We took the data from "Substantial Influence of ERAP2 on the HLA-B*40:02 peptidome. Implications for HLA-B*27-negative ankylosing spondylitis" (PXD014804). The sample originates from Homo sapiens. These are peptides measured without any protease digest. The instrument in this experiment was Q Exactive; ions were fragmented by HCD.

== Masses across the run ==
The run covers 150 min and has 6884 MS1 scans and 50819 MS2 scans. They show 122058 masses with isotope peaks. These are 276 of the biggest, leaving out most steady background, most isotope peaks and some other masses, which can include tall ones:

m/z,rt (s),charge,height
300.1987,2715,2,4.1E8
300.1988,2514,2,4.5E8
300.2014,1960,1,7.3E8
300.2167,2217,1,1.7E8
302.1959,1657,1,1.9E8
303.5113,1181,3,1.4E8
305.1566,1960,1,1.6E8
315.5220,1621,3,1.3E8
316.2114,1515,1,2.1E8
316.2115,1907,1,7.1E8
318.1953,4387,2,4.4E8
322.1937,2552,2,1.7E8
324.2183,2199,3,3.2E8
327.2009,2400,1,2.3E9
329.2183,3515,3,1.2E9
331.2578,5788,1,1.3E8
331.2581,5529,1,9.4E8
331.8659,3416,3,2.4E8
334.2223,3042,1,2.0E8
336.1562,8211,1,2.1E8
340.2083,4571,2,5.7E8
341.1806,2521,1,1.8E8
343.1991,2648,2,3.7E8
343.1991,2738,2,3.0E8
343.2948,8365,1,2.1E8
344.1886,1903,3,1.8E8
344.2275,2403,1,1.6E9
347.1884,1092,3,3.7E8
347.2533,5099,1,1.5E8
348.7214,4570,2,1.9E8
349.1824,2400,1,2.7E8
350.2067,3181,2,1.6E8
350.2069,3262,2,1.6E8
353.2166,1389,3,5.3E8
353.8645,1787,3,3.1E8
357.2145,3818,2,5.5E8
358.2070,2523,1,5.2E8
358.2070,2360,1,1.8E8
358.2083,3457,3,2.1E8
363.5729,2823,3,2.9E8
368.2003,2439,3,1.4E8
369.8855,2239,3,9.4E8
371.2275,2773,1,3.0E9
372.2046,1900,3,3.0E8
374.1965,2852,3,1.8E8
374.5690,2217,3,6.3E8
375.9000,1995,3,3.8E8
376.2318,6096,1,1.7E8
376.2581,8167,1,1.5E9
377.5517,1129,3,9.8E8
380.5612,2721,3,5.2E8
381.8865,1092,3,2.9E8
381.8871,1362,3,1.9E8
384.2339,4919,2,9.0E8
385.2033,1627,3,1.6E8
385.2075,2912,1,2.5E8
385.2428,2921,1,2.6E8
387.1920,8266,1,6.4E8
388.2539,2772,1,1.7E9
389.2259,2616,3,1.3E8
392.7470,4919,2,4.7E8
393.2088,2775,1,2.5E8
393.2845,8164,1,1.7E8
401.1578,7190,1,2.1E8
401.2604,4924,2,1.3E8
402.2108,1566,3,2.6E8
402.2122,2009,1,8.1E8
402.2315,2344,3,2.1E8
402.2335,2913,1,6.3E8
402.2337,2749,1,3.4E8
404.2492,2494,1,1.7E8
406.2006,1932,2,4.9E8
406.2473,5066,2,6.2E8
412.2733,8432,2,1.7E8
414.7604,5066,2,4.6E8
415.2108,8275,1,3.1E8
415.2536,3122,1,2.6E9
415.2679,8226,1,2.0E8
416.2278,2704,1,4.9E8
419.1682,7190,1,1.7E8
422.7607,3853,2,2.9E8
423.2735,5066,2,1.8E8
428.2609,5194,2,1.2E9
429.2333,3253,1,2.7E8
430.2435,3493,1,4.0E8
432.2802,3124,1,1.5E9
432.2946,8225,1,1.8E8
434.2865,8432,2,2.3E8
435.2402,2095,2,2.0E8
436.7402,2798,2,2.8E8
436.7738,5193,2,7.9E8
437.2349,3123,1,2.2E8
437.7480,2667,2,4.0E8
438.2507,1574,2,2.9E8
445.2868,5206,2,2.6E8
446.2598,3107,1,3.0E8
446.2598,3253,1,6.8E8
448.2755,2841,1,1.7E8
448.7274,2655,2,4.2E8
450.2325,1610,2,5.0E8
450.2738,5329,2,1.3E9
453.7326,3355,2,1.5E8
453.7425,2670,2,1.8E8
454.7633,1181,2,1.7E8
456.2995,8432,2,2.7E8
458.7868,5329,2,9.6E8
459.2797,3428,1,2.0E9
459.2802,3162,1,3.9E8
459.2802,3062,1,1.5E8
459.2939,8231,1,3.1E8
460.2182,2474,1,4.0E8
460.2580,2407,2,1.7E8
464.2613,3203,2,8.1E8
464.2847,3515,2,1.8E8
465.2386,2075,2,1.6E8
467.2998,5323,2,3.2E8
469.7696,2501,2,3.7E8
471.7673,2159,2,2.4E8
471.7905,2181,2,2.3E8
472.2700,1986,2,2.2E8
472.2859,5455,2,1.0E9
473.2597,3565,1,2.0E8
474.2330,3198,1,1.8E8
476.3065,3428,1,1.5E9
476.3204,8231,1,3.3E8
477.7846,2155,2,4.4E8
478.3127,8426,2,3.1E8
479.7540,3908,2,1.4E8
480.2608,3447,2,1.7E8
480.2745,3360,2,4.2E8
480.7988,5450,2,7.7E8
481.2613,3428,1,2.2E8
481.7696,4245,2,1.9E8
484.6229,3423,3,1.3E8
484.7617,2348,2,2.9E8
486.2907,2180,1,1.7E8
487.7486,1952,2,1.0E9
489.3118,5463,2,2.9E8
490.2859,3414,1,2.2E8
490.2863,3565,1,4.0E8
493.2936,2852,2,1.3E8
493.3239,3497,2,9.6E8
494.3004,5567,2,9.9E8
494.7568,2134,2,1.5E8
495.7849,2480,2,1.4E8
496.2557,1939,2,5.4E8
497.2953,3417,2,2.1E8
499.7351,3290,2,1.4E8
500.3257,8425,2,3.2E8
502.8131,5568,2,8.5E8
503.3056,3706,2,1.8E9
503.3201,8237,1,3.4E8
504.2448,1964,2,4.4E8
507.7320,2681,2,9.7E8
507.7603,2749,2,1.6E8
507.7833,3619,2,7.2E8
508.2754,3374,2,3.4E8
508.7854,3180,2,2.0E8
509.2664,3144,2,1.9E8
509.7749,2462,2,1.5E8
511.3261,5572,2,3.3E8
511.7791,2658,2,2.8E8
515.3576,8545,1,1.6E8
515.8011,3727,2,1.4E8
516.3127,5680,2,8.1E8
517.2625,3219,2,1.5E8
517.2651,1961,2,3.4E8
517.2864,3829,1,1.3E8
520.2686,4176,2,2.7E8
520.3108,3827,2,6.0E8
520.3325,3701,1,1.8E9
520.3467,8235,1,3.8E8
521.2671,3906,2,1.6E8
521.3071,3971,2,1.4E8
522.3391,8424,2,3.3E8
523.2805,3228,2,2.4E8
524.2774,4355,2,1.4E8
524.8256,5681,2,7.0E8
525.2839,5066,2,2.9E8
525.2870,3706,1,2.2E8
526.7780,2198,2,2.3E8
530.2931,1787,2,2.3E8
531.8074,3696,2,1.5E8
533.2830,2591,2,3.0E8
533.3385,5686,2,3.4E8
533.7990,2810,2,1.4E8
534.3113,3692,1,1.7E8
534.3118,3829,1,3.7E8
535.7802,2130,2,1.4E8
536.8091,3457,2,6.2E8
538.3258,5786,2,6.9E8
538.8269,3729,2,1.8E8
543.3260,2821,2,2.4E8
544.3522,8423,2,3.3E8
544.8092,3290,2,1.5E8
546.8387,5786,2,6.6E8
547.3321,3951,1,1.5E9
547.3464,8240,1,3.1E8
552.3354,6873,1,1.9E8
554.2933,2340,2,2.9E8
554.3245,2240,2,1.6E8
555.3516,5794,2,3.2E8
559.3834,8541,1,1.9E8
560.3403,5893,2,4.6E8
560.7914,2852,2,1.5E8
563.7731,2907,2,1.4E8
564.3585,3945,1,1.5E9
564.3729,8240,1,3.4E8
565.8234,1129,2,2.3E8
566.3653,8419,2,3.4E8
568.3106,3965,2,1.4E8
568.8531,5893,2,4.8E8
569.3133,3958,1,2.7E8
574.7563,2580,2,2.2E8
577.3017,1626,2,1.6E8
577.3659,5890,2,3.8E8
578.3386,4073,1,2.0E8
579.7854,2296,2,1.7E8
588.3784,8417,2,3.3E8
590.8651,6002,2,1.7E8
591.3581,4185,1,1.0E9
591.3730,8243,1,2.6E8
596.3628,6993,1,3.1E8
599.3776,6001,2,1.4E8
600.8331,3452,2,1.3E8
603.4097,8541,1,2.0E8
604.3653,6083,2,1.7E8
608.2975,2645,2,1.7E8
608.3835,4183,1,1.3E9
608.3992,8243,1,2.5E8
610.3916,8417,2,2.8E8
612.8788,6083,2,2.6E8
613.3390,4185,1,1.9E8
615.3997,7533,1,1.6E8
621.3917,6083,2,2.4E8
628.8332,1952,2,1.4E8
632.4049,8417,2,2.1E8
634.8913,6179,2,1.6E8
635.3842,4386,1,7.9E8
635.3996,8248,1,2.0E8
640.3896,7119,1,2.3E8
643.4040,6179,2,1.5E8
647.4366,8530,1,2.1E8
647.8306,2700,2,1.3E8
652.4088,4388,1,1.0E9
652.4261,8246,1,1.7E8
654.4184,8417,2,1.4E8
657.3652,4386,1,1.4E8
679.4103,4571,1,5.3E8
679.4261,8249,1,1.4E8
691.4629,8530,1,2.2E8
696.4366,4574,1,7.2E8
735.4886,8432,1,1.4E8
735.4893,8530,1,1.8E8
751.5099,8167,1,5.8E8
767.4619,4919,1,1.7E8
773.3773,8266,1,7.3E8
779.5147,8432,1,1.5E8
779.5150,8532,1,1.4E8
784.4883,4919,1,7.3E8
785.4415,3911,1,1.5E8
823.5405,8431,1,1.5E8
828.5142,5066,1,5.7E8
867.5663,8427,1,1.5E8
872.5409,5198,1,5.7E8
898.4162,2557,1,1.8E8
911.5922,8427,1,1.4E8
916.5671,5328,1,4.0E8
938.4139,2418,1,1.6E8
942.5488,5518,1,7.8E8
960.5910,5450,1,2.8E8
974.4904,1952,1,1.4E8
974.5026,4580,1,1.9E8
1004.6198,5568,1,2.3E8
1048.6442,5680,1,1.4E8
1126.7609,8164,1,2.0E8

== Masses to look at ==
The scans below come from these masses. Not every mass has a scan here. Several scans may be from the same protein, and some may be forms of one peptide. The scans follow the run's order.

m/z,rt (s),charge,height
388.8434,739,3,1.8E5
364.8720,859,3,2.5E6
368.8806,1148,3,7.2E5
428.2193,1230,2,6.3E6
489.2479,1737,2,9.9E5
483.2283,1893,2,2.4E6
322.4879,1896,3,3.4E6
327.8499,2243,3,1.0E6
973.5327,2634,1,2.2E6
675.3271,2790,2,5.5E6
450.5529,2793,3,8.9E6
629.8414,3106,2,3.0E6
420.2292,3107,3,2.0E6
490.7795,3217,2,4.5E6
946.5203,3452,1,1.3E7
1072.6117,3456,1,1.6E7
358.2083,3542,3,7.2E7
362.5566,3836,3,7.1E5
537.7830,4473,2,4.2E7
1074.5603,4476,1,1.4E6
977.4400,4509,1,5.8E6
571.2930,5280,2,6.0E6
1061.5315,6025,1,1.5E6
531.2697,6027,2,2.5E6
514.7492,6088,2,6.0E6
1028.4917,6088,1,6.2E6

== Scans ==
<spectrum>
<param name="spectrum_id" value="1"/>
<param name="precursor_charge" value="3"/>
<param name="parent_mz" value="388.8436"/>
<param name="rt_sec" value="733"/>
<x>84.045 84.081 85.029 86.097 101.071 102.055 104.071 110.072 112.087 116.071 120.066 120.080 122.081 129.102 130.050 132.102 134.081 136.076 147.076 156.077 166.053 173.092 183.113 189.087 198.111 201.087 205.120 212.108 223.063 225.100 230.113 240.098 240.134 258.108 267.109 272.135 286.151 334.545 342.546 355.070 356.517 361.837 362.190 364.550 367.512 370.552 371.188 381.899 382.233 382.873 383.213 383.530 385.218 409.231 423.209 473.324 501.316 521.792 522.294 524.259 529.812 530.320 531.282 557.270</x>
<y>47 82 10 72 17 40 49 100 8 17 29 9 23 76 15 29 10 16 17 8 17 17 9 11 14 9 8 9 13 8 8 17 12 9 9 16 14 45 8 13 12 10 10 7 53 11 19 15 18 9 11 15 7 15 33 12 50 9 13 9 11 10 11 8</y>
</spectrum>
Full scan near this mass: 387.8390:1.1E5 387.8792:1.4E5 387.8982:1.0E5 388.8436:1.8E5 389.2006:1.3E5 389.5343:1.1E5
Top candidate: HEVQM[Oxidation]DHRP - leaning, 70%
From: Protein downstream neighbor of Son (DONSON, Q9NYP3), if the peptide is right
Annotation: E-H2O immonium = 84.045, Q immonium = 101.071, E immonium = 102.055, H immonium = 110.072, R-NH3 immonium = 112.087, y1 = 116.071, y3++ = 205.120, b2 = 267.109, prec-CH4SO+++ = 367.512, y3 = 409.231, y4 = 524.259

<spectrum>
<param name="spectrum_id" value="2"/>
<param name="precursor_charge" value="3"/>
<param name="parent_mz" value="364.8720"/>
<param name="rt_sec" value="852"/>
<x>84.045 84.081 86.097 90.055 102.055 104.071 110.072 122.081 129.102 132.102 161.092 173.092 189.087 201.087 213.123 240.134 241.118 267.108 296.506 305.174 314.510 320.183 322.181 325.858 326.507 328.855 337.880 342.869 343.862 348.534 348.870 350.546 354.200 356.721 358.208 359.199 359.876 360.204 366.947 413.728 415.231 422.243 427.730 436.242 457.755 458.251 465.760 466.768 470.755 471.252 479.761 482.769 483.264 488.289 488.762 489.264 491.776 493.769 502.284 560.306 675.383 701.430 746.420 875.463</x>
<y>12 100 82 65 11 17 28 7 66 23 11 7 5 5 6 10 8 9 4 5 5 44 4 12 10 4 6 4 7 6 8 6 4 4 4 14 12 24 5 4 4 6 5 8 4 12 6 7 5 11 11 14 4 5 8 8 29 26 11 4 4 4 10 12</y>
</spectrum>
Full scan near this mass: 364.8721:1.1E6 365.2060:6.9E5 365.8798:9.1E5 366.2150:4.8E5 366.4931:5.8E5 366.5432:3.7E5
Top candidate: KEFKAKEAAA - fairly confident, 90%
From: V-type proton ATPase subunit G 1 (ATP6V1G1, O75348)
Annotation: E-H2O immonium = 84.045, K-NH3 immonium = 84.081, y1 = 90.055, E immonium = 102.055, y2 = 161.092, b2-H2O = 240.134, b2-NH3 = 241.118, b6-NH3++ = 358.208, prec-NH3+++ = 359.199, b7-H2O++ = 422.243, b8-H2O++ = 457.755, b8-NH3++ = 458.251, b8++ = 466.768, y5-H2O = 471.252, y5 = 489.264, b9-NH3++ = 493.769, b9++ = 502.284, y6 = 560.306

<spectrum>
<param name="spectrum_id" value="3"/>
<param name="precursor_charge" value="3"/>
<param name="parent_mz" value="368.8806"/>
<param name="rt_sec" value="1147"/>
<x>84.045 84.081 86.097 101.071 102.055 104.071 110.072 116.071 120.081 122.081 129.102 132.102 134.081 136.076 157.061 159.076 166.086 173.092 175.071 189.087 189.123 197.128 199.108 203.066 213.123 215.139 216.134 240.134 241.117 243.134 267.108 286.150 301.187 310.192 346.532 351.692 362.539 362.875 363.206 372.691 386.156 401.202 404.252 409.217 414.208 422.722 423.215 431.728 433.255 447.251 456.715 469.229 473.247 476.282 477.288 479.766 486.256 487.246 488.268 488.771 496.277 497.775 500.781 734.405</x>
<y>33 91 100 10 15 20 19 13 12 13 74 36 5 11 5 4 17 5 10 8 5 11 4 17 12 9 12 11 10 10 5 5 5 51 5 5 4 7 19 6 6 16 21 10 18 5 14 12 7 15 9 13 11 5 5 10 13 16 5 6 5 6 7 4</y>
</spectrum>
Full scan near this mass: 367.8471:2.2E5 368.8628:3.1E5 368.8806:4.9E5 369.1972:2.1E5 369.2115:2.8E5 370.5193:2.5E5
Top candidate: KELDSKSKGL - confident, 99%
From: Acyl-CoA:lysophosphatidylglycerol acyltransferase 1 (LPGAT1, Q92604)
Annotation: E-H2O immonium = 84.045, K-NH3 immonium = 84.081, L/I immonium = 86.097, E immonium = 102.055, y1 = 132.102, y2 = 189.123, b2-H2O = 240.134, b2-NH3 = 241.117, y6-H2O++ = 301.187, y6++ = 310.192, prec-H2O+++ = 362.875, prec-NH3+++ = 363.206, y4 = 404.252, b4-NH3 = 469.229, y9-H2O++ = 479.766, b4 = 486.256, y9++ = 488.771, y7 = 734.405

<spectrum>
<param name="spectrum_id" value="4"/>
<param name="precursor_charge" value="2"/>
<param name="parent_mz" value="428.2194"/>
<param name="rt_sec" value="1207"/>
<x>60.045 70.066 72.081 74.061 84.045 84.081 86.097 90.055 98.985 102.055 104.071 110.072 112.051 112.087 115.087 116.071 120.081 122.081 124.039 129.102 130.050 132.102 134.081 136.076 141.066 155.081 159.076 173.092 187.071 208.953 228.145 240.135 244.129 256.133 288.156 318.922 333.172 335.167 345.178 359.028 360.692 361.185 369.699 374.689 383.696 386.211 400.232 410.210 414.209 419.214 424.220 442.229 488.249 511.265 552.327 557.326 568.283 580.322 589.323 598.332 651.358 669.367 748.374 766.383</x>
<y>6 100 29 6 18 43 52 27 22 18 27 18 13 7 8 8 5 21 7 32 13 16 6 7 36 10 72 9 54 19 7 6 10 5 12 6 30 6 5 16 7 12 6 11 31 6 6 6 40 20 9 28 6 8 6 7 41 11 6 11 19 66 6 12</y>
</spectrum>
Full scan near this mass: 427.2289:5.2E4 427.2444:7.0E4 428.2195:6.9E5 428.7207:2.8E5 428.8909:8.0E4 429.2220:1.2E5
Top candidate: GEARPGPTA - confident, 99%
From: Sequestosome-1 (SQSTM1, Q13501)
Annotation: P immonium = 70.066, T immonium = 74.061, E-H2O immonium = 84.045, y1 = 90.055, E immonium = 102.055, R-NH3 immonium = 112.087, int. PG = 155.081, a2 = 159.076, y2-H2O = 173.092, b2 = 187.071, int. AR = 228.145, b5++ = 256.133, y3 = 288.156, b7++ = 333.172, y4 = 345.178, b8-H2O++ = 374.689, b8++ = 383.696, a4 = 386.211, b4 = 414.209, prec-H2O++ = 419.214, y5-H2O = 424.220, y5 = 442.229, b5 = 511.265, b6 = 568.283, y6-H2O = 580.322, y6 = 598.332, y7-H2O = 651.358, y7 = 669.367, b8-H2O = 748.374, b8 = 766.383

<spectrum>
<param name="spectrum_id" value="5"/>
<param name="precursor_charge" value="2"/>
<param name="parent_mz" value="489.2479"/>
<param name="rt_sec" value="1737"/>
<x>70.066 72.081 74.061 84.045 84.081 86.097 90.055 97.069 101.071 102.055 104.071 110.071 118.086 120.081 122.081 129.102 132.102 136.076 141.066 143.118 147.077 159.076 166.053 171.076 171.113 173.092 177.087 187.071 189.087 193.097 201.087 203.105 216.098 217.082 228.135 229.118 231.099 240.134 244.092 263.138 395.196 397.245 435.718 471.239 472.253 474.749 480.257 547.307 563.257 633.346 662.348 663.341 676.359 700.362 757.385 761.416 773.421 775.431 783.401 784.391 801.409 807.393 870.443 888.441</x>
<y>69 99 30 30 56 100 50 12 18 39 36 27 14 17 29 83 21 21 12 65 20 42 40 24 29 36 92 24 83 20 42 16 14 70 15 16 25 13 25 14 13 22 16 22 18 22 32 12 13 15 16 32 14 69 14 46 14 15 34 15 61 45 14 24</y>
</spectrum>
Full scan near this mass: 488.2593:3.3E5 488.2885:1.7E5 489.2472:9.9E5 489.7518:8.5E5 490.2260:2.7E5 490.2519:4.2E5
Top candidate: SEVRVETSA - confident, 99%
From: Protein DBF4 homolog B (DBF4B, Q8NFT6)
Annotation: V immonium = 72.081, T immonium = 74.061, E-H2O immonium = 84.045, y1 = 90.055, E immonium = 102.055, y2-H2O = 159.076, y2 = 177.087, a2 = 189.087, b2 = 217.082, b8-H2O++ = 435.718, b4 = 472.253, y6 = 662.348, b6 = 700.362, y7 = 761.416, b7-H2O = 783.401, b7 = 801.409, b8 = 888.441

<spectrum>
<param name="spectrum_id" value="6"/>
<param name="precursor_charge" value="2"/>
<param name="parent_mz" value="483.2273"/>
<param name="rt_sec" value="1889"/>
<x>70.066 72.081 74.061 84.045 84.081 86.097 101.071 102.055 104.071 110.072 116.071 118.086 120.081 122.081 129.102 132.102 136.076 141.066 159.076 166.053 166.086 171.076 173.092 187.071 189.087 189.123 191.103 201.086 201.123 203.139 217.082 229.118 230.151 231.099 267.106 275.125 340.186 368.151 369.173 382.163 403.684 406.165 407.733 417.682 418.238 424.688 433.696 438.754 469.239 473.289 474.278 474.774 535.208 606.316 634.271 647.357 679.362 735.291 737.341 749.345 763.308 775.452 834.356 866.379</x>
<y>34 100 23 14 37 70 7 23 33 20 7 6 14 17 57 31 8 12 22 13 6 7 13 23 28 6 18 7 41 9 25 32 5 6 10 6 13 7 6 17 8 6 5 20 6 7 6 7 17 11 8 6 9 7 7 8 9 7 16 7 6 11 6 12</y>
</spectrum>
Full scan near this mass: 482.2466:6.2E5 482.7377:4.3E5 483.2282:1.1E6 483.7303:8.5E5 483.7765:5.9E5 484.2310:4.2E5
Top candidate: VEMHHEAL - confident, 99%
From: Elongation factor 1-alpha 1 (EEF1A1, P68104) (or a close relative)
Annotation: V immonium = 72.081, E-H2O immonium = 84.045, L/I immonium = 86.097, E immonium = 102.055, H immonium = 110.072, y1 = 132.102, int. EA-CO = 173.092, int. EA = 201.086, a2 = 201.123, y2 = 203.139, b2 = 229.118, int. HE = 267.106, int. HH = 275.125, y6++ = 369.173, b6++ = 382.163, int. MHH = 406.165, b7++ = 417.682, y7-H2O++ = 424.688, y7++ = 433.696, y4 = 469.239, int. EMHH = 535.208, b5 = 634.271, y6 = 737.341, b6 = 763.308, b7 = 834.356, y7 = 866.379

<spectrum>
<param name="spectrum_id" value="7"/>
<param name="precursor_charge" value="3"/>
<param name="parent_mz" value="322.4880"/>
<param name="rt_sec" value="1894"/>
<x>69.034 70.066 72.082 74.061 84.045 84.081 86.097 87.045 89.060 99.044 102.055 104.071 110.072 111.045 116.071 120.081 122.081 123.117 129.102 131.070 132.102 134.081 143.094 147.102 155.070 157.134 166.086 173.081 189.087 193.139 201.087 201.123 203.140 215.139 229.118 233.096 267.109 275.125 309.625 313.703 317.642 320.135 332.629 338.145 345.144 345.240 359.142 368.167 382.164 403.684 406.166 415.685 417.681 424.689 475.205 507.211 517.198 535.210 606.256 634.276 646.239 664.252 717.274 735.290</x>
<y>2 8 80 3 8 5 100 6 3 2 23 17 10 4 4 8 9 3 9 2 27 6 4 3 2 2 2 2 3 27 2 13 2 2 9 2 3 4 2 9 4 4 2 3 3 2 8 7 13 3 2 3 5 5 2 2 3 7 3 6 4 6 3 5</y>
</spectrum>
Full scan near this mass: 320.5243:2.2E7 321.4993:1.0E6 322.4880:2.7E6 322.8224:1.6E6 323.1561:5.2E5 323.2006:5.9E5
Same neutral mass as scan 6, in a different charge state and at about the same time. Shared peaks include scan 6's b2, b5, b6++, b7++, y1 and y2.
Top candidate: VEMHHEAL - confident, 98%
From: Elongation factor 1-alpha 1 (EEF1A1, P68104) (or a close relative)
Annotation: V immonium = 72.082, E-H2O immonium = 84.045, L/I immonium = 86.097, E immonium = 102.055, H immonium = 110.072, y1 = 132.102, int. EA = 201.087, a2 = 201.123, y2 = 203.140, b2 = 229.118, int. HE = 267.109, int. HH = 275.125, b5++ = 317.642, int. HEA-H2O = 320.135, int. HEA = 338.145, b6++ = 382.164, int. MHH = 406.166, b7++ = 417.681, y7-H2O++ = 424.689, int. HHEA = 475.205, int. EMHH = 535.210, b5 = 634.276

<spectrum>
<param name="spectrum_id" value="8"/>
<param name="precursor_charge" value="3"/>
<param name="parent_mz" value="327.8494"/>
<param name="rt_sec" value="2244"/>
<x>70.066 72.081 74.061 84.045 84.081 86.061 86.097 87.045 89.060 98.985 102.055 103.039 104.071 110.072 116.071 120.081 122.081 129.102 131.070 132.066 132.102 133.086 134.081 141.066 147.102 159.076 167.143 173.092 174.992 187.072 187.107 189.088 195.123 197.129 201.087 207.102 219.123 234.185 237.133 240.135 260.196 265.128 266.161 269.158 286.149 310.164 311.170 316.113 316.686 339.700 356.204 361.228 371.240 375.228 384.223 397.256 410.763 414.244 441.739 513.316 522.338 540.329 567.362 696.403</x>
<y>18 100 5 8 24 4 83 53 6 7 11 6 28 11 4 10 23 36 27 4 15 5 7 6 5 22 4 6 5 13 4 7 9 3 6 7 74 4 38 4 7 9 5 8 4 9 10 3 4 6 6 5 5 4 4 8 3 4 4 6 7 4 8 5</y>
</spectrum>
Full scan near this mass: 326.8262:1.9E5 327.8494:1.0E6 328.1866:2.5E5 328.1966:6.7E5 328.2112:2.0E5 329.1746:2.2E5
Top candidate: VDAEAVHKL - confident, 99%
From: DNA mismatch repair protein Msh6 (MSH6, P52701)
Annotation: V immonium = 72.081, E-H2O immonium = 84.045, K-NH3 immonium = 84.081, L/I immonium = 86.097, E immonium = 102.055, H immonium = 110.072, y1 = 132.102, a2 = 187.107, y2 = 260.196, int. DAE = 316.113, y6-H2O++ = 339.700, y7++ = 384.223, y3 = 397.256, y8++ = 441.739, y5 = 567.362, y6 = 696.403

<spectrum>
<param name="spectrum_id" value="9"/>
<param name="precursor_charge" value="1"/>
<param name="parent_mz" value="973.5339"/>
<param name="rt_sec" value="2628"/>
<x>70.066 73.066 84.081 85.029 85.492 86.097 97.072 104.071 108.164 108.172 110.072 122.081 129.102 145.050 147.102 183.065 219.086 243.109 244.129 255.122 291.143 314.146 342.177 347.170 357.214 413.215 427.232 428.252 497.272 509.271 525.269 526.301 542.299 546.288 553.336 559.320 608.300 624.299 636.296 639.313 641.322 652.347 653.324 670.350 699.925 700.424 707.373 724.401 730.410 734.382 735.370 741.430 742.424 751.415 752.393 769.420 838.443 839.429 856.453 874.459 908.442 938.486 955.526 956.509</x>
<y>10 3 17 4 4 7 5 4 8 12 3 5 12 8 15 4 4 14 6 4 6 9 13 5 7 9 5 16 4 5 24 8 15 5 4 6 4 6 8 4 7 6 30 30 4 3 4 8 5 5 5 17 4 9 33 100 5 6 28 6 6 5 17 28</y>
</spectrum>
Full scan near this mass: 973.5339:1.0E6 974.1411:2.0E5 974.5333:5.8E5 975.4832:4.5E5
Top candidate: KDLANQVSV - confident, 99%
From: Nuclear receptor coactivator 4 (NCOA4, Q13772)
Annotation: K-NH3 immonium = 84.081, L/I immonium = 86.097, int. NQ = 243.109, b2 = 244.129, int. ANQ = 314.146, int. NQV = 342.177, b3 = 357.214, int. ANQV = 413.215, int. LANQ = 427.232, b4 = 428.252, b5-NH3 = 525.269, b5 = 542.299, y5 = 546.288, b6-H2O = 652.347, b6-NH3 = 653.324, b6 = 670.350, y7 = 730.410, a7 = 741.430, b7-H2O = 751.415, b7-NH3 = 752.393, b7 = 769.420, b8-H2O = 838.443, b8-NH3 = 839.429, b8 = 856.453, prec-H2O = 955.526, prec-NH3 = 956.509

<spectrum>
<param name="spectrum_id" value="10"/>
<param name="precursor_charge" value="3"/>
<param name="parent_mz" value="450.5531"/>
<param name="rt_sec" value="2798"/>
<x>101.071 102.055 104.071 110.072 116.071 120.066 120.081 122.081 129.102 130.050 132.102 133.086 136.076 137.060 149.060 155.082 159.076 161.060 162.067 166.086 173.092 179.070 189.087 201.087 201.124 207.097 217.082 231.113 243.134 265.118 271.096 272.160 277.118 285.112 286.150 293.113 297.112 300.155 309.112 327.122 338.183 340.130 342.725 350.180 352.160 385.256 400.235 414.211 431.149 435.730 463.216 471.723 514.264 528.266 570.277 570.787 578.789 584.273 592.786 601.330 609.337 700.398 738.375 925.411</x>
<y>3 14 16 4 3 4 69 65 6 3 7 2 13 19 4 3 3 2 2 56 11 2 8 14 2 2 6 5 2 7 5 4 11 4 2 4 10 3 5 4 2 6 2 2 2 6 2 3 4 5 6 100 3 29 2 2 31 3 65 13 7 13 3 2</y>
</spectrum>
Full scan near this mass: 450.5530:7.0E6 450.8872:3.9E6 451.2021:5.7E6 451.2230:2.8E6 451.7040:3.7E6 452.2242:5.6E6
Top candidate: REREQQDLEF - confident, 99%
From: 26S proteasome non-ATPase regulatory subunit 3 (PSMD3, O43242)
Annotation: Q immonium = 101.071, E immonium = 102.055, F immonium = 120.081, y1 = 166.086, int. LE = 243.134, y2-H2O = 277.118, b2 = 286.150, b5++ = 350.180, b6++ = 414.211, b7++ = 471.723, b8++ = 528.266, b9-NH3++ = 584.273, b9++ = 592.786, b7-NH3 = 925.411

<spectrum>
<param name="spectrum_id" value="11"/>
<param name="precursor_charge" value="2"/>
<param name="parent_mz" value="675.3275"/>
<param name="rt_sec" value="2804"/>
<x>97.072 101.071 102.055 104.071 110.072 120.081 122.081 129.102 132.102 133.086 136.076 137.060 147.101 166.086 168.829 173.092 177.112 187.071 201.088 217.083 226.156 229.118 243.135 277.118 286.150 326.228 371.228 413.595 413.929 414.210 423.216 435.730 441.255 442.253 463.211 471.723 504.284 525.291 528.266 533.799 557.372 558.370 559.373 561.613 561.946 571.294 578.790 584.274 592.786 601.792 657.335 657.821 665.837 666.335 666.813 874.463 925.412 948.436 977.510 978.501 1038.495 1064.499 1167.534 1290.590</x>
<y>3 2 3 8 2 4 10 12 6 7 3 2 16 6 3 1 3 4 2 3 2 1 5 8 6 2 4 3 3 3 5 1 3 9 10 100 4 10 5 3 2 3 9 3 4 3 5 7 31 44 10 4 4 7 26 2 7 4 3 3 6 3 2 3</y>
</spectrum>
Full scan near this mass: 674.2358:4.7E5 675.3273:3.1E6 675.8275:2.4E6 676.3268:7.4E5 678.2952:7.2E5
Same neutral mass as scan 10, at another charge and at about the same time. Recurring here: that scan's b2, b6++, b7++, b8++, b9++ and y1.
Top candidate: REREQQDLEF - confident, 99%
From: 26S proteasome non-ATPase regulatory subunit 3 (PSMD3, O43242)
Annotation: Q immonium = 101.071, E immonium = 102.055, F immonium = 120.081, y1 = 166.086, int. DL = 229.118, int. LE = 243.135, y2-H2O = 277.118, b2 = 286.150, b6++ = 414.210, b3 = 442.253, b7-NH3++ = 463.211, b7++ = 471.723, b8++ = 528.266, b4 = 571.294, b9-NH3++ = 584.274, b9++ = 592.786, prec-NH3++ = 666.813, b7-NH3 = 925.412, b8-NH3 = 1038.495, y8 = 1064.499, b9-NH3 = 1167.534

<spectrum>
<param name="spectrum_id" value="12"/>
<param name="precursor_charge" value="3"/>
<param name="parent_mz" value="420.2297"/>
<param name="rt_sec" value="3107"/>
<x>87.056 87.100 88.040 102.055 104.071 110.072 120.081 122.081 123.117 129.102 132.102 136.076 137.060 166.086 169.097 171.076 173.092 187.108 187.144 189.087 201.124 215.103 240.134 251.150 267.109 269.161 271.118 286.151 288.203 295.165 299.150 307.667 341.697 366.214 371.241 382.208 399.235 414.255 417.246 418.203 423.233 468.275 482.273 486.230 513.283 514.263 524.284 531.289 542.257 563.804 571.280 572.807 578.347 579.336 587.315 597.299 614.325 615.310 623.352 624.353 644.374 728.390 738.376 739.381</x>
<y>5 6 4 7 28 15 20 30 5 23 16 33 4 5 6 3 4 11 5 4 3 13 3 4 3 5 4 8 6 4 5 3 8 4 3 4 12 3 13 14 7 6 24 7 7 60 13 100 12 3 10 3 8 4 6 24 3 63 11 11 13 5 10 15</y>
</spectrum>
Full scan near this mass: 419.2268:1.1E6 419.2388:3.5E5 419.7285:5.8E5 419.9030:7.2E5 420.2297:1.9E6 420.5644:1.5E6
Top candidate: REIDTLNERL - confident, 99%
From: WD repeat-containing protein 37 (WDR37, Q9Y2I8)
Annotation: N immonium = 87.056, D immonium = 88.040, E immonium = 102.055, y1 = 132.102, b2 = 286.151, y2 = 288.203, b5-H2O++ = 299.150, a3 = 371.241, b3-NH3 = 382.208, b3 = 399.235, y3 = 417.246, y4-H2O = 513.283, b4 = 514.263, y4 = 531.289, a5 = 587.315, b5-H2O = 597.299, b5 = 615.310, y5 = 644.374, b6 = 728.390

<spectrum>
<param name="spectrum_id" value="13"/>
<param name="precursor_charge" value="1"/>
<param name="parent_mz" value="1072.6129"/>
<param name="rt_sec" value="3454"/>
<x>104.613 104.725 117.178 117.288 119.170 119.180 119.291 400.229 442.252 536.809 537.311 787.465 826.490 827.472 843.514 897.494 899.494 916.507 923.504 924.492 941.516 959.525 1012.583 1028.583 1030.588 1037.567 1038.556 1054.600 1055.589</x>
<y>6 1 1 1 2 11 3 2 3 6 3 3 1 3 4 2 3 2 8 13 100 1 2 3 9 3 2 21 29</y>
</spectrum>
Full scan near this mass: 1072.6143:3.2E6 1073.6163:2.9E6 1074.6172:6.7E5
Top candidate: RERGITIDI - leaning, 75%; or RERGITLDL - doubtful, 25%
Mass alone cannot separate the I and L versions.
From: Elongation factor 1-alpha 1 (EEF1A1, P68104) (or a close relative)
Annotation (top candidate): b3 = 442.252, y7 = 787.465, b7 = 826.490, y8 = 916.507, b8-H2O = 923.504, b8-NH3 = 924.492, b8 = 941.516, prec-H2O = 1054.600, prec-NH3 = 1055.589

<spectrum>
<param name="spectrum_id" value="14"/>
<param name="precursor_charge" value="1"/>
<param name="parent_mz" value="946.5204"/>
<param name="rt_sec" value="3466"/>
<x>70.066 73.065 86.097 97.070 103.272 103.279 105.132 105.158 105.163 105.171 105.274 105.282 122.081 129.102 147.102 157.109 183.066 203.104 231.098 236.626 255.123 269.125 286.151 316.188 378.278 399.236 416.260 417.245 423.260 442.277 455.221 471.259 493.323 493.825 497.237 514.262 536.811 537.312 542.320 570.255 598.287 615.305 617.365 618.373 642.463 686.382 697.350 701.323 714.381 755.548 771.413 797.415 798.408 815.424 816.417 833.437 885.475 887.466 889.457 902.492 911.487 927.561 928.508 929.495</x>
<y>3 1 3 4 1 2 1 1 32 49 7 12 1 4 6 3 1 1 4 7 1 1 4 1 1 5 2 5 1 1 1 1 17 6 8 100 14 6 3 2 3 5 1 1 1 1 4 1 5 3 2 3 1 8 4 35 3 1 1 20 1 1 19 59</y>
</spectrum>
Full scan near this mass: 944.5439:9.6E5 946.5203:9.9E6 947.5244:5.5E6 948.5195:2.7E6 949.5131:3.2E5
Top candidate: RELDTVTL - confident, 98%
From: 26S proteasome non-ATPase regulatory subunit 3 (PSMD3, O43242)
Annotation: L/I immonium = 86.097, b2 = 286.151, b3 = 399.236, b4-NH3 = 497.237, b4 = 514.262, b5-NH3 = 598.287, b5 = 615.305, a6 = 686.382, b6-NH3 = 697.350, b6 = 714.381, b7-H2O = 797.415, b7-NH3 = 798.408, b7 = 815.424, prec-H2O = 928.508, prec-NH3 = 929.495

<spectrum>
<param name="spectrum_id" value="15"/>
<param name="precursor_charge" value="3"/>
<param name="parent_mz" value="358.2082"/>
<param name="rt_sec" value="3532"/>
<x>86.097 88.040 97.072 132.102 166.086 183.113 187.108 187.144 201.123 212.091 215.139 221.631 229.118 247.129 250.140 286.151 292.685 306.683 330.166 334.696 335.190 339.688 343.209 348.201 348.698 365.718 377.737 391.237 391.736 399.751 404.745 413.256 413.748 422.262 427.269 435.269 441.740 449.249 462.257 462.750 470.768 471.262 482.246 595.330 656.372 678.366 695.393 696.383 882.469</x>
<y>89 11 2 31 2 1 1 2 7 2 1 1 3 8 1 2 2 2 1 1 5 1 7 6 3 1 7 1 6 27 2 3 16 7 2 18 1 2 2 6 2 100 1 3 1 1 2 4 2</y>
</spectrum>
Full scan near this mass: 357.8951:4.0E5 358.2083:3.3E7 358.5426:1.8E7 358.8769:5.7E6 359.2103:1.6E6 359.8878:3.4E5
Top candidate: RERGITIDI - leaning, 75%; or RERGITLDL - doubtful, 25%
Mass alone cannot separate the I and L versions.
From: Elongation factor 1-alpha 1 (EEF1A1, P68104) (or a close relative)
Annotation (top candidate): L/I immonium = 86.097, D immonium = 88.040, y1 = 132.102, int. IT-CO = 187.144, int. IT = 215.139, b3++ = 221.631, y2-H2O = 229.118, y2 = 247.129, b4++ = 250.140, b2 = 286.151, b5++ = 306.683, int. TID = 330.166, b6-H2O++ = 348.201, b7-H2O++ = 404.745, b7++ = 413.748, b8-H2O++ = 462.257, b8-NH3++ = 462.750, b8++ = 471.262, b4-NH3 = 482.246, b5-NH3 = 595.330, b6-H2O = 695.393, b6-NH3 = 696.383

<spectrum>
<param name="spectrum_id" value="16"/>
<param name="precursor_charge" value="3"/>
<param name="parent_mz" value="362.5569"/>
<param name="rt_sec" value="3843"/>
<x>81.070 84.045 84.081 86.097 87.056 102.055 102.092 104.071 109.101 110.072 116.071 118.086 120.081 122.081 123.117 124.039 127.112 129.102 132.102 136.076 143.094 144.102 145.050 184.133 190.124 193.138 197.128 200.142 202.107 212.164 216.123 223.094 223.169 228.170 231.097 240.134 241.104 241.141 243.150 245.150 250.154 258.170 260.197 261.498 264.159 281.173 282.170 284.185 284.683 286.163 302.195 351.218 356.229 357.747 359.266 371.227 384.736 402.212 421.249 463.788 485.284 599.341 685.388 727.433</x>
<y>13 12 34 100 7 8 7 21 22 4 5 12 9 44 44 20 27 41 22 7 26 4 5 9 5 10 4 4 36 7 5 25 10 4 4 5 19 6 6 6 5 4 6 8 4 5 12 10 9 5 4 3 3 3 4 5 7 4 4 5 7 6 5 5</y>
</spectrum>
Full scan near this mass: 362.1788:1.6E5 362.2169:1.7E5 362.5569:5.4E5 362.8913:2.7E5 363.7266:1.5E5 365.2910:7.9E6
Top candidate: KELEVKNLL - confident, 99%
From: Laminin subunit gamma-1 (LAMC1, P11047)
Annotation: E-H2O immonium = 84.045, K-NH3 immonium = 84.081, L/I immonium = 86.097, N immonium = 87.056, E immonium = 102.055, y1 = 132.102, b2-H2O = 240.134, b3 = 371.227, b7++ = 421.249, b5 = 599.341, b6 = 727.433

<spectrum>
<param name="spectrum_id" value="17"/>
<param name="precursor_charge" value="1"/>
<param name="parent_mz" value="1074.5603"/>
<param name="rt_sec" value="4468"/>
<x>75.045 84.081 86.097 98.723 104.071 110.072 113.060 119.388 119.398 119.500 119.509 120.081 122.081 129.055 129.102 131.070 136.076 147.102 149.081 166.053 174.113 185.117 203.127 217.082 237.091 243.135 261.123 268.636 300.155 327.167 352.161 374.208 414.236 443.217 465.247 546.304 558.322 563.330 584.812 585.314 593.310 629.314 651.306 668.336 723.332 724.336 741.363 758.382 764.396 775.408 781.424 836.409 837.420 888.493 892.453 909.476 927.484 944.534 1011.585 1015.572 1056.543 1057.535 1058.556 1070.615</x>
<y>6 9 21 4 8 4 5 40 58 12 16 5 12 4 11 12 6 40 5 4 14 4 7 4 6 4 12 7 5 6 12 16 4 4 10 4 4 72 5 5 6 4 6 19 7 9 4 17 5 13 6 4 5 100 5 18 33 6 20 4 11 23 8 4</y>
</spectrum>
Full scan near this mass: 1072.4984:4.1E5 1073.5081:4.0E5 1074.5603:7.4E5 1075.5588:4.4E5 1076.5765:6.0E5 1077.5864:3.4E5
Top candidate: GEIPDRLQF - confident, 99%
From: 26S proteasome non-ATPase regulatory subunit 3 (PSMD3, O43242)
Annotation: L/I immonium = 86.097, F immonium = 120.081, int. EI = 243.135, b3 = 300.155, y4-NH3 = 546.304, y4 = 563.330, b6-NH3 = 651.306, b6 = 668.336, y6-NH3 = 758.382, b7-NH3 = 764.396, y6 = 775.408, b7 = 781.424, y7 = 888.493, b8-NH3 = 892.453, b8 = 909.476, prec-H2O = 1056.543, prec-NH3 = 1057.535

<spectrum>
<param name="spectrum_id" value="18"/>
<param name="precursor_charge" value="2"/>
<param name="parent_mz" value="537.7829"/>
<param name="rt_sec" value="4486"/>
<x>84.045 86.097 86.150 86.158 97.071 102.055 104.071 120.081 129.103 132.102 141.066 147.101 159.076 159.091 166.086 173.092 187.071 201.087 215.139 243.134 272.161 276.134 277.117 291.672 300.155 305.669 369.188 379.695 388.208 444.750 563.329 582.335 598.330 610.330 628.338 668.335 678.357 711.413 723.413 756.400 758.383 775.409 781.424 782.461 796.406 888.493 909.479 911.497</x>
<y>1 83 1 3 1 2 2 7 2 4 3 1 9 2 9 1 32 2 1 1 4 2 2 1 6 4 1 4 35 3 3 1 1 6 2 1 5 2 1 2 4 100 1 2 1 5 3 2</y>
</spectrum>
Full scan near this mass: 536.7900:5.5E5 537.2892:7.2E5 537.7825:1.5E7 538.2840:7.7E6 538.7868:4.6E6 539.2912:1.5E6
The same neutral mass as scan 17, at another charge and at about the same time. Recurring here: that scan's b3, b6, b7, b8, y4, y6 and y7.
Top candidate: GEIPDRLQF - confident, 99%
From: 26S proteasome non-ATPase regulatory subunit 3 (PSMD3, O43242)
Annotation: E-H2O immonium = 84.045, L/I immonium = 86.097, E immonium = 102.055, F immonium = 120.081, a2 = 159.076, y1 = 166.086, b2 = 187.071, int. EI-CO = 215.139, int. EI = 243.134, a3 = 272.161, y2-H2O = 276.134, y2-NH3 = 277.117, b3 = 300.155, int. PDR = 369.188, y6-NH3++ = 379.695, y6++ = 388.208, y7++ = 444.750, y4 = 563.329, int. PDRLQ = 610.330, b6 = 668.335, y5 = 678.357, y6-NH3 = 758.383, y6 = 775.409, b7 = 781.424, y7 = 888.493, b8 = 909.479

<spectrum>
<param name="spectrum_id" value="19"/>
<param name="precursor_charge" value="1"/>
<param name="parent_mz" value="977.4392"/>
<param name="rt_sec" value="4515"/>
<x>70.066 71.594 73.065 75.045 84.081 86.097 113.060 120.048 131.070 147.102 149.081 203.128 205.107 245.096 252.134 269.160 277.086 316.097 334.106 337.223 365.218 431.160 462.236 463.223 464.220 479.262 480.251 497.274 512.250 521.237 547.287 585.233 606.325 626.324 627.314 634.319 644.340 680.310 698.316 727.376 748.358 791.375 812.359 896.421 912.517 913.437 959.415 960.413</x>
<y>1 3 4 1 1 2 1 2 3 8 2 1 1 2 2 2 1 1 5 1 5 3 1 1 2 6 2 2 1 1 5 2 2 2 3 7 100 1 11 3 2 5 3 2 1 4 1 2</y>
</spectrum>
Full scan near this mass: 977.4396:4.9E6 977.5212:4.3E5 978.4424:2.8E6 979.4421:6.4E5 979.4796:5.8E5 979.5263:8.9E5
Top candidate: GEM[Oxidation]PPGLNF - confident, 99%
From: Peroxisomal biogenesis factor 19 (PEX19, P40855)
Annotation: P immonium = 70.066, L/I immonium = 86.097, int. M[Oxidation]P = 245.096, int. PPG = 252.134, int. EM[Oxidation] = 277.086, b3 = 334.106, int. PPGL = 365.218, b4 = 431.160, int. PPGLN = 479.262, b6-CH4SO = 521.237, y5 = 547.287, b6 = 585.233, y6-NH3 = 627.314, b7-CH4SO = 634.319, y6 = 644.340, b7-H2O = 680.310, b7 = 698.316, y7-CH4SO = 727.376, b8-CH4SO = 748.358, y7 = 791.375, b8 = 812.359, prec-CH4SO = 913.437, prec-NH3 = 960.413

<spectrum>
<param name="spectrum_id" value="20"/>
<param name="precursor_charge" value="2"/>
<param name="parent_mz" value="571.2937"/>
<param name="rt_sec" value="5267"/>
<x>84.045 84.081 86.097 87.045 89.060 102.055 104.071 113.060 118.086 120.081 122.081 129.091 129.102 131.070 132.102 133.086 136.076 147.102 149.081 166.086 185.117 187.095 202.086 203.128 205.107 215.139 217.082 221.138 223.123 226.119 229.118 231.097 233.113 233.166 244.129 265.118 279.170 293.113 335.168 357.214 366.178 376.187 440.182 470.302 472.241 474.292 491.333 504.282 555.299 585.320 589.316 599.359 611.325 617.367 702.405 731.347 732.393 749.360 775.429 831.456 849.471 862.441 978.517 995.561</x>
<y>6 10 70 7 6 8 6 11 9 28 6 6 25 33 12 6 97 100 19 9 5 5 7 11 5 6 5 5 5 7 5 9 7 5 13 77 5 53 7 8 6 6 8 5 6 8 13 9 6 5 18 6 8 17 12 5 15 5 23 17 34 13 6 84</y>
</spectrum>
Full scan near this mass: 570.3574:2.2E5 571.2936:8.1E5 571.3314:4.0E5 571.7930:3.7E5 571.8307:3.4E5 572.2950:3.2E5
Top candidate: YEFLDKLDV - confident, 99%
From: 26S proteasome non-ATPase regulatory subunit 3 (PSMD3, O43242)
Annotation: E-H2O immonium = 84.045, K-NH3 immonium = 84.081, L/I immonium = 86.097, E immonium = 102.055, y1 = 118.086, F immonium = 120.081, Y immonium = 136.076, int. LD = 229.118, y2 = 233.113, int. DK = 244.129, a2 = 265.118, b2 = 293.113, int. LDK = 357.214, int. FLD = 376.187, b3 = 440.182, int. DKLD = 472.241, y4 = 474.292, int. FLDK = 504.282, y5 = 589.316, y6 = 702.405, y7-H2O = 831.456, y7 = 849.471, y8 = 978.517

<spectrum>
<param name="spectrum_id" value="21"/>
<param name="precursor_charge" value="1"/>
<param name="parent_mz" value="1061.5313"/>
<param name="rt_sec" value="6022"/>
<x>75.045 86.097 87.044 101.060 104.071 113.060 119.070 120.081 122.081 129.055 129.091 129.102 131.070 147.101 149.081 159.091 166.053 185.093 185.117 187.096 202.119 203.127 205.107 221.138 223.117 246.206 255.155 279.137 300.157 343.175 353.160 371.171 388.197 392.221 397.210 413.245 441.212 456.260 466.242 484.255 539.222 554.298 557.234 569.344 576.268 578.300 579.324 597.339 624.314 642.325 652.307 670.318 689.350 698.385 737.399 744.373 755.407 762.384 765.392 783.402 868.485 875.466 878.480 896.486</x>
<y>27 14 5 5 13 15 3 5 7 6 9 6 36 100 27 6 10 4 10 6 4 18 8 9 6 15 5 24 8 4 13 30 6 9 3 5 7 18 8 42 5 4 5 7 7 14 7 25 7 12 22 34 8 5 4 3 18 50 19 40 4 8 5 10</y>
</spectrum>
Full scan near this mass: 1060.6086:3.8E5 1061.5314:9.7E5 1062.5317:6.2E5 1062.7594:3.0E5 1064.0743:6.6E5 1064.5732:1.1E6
Top candidate: GELPSWILM[Oxidation] - confident, 99%
From: ATP synthase F(0) complex subunit f, mitochondrial (ATP5MF, P56134)
Annotation: L/I immonium = 86.097, W immonium = 159.091, y1 = 166.053, y2 = 279.137, b3 = 300.157, int. PSW-H2O = 353.160, int. PSW = 371.171, y3 = 392.221, b4 = 397.210, int. LPSW = 484.255, y4 = 578.300, int. PSWIL = 597.339, a6 = 642.325, b6-H2O = 652.307, b6 = 670.318, y6-CH4SO = 698.385, y6-H2O = 744.373, a7 = 755.407, y6 = 762.384, b7-H2O = 765.392, b7 = 783.402, y7 = 875.466, b8-H2O = 878.480, b8 = 896.486

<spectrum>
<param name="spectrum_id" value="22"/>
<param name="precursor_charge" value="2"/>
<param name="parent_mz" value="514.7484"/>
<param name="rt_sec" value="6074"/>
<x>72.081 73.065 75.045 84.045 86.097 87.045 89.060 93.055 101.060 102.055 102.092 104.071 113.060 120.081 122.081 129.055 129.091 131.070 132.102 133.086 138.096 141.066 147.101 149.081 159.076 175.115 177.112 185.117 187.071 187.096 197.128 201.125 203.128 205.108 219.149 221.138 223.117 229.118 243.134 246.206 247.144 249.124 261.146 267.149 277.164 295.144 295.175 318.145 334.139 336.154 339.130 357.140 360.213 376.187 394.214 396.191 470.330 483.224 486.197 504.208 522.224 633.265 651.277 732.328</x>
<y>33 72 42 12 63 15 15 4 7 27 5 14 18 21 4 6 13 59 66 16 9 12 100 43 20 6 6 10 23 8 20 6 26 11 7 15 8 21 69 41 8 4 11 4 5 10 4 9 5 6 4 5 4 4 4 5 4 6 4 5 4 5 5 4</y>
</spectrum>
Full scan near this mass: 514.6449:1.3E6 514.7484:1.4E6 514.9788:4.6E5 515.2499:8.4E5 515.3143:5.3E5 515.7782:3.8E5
Top candidate: GESTFFVEL - confident, 99%
From: DNA mismatch repair protein Msh6 (MSH6, P52701)
Annotation: V immonium = 72.081, E-H2O immonium = 84.045, L/I immonium = 86.097, E immonium = 102.055, F immonium = 120.081, y1 = 132.102, a2 = 159.076, b2 = 187.071, y2-H2O = 243.134, y2 = 261.146, int. STF-H2O = 318.145, int. STF = 336.154, b4-H2O = 357.140, y3 = 360.213, int. FVE = 376.187, int. FFV = 394.214, int. TFF = 396.191, int. STFF = 483.224, b5-H2O = 504.208, b5 = 522.224, b6-H2O = 651.277

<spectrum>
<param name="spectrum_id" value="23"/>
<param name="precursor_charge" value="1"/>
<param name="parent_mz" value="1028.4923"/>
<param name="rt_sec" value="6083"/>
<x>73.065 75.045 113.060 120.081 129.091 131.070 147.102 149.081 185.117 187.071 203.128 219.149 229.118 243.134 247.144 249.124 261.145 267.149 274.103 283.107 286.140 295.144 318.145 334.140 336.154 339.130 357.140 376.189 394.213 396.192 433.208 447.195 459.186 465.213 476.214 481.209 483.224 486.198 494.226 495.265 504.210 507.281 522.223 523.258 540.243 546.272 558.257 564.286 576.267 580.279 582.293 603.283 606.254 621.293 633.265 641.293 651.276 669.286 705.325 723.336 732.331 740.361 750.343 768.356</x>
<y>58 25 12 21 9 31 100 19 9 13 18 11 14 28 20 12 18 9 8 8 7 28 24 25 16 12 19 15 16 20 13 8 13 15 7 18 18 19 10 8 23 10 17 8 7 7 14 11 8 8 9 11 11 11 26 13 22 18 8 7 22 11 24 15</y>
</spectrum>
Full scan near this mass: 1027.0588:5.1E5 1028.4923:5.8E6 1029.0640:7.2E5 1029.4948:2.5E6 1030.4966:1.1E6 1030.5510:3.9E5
Same neutral mass as scan 22, at another charge and at about the same time. Shared peaks include that scan's b2, b5 and y2.
Top candidate: GESTFFVEL - confident, 99%
From: DNA mismatch repair protein Msh6 (MSH6, P52701)
Annotation: F immonium = 120.081, b2 = 187.071, y2-H2O = 243.134, y2 = 261.145, b3 = 274.103, b4-H2O = 357.140, a5 = 494.226, b5-H2O = 504.210, y4 = 507.281, b5 = 522.223, a6 = 641.293, b6-H2O = 651.276, b6 = 669.286, a7 = 740.361, b7-H2O = 750.343, b7 = 768.356

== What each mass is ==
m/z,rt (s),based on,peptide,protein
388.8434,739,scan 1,HEVQM[Oxidation]DHRP (uncertain),"DONSON, if the peptide is right"
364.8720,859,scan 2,KEFKAKEAAA,ATP6V1G1
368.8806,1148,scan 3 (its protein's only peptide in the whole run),KELDSKSKGL,LPGAT1 (rests on one peptide)
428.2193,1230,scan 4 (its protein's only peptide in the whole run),GEARPGPTA,SQSTM1 (rests on one peptide)
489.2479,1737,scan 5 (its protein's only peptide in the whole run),SEVRVETSA,DBF4B (rests on one peptide)
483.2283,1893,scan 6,VEMHHEAL,EEF1A1 (or a close relative)
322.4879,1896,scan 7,VEMHHEAL,EEF1A1 (or a close relative)
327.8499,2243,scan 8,VDAEAVHKL,MSH6
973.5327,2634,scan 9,KDLANQVSV,NCOA4
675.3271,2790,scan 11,REREQQDLEF,PSMD3
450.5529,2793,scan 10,REREQQDLEF,PSMD3
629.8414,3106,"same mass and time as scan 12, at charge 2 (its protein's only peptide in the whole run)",REIDTLNERL,WDR37 (rests on one peptide)
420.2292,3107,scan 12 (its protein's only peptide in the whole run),REIDTLNERL,WDR37 (rests on one peptide)
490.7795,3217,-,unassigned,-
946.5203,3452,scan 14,RELDTVTL,PSMD3
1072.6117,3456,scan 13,RERGITIDI (I or L uncertain),EEF1A1 (or a close relative)
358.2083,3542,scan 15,RERGITIDI (I or L uncertain),EEF1A1 (or a close relative)
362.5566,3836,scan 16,KELEVKNLL,LAMC1
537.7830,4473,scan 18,GEIPDRLQF,PSMD3
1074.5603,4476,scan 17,GEIPDRLQF,PSMD3
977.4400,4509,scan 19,GEM[Oxidation]PPGLNF,PEX19
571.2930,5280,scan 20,YEFLDKLDV,PSMD3
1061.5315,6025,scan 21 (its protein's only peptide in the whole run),GELPSWILM[Oxidation],ATP5MF (rests on one peptide)
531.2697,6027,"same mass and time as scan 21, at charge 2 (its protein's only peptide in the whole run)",GELPSWILM[Oxidation],ATP5MF (rests on one peptide)
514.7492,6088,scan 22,GESTFFVEL,MSH6
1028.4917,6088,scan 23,GESTFFVEL,MSH6

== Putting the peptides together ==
- Scans 6, 7, 13 and 15: 2 peptides of Elongation factor 1-alpha 1 (EEF1A1, P68104). These scans cover residues 67-75 and 292-299 of its 462 residues. Each could also come from a close relative.
- Scans 8, 22 and 23: 2 peptides of DNA mismatch repair protein Msh6 (MSH6, P52701). These scans cover residues 1186-1194 and 1345-1353 of its 1360 residues.
- Scans 10, 11, 14, 17, 18 and 20: 4 peptides of 26S proteasome non-ATPase regulatory subunit 3 (PSMD3, O43242). These scans cover residues 65-72, 218-226, 340-348 and 512-521 of its 534 residues.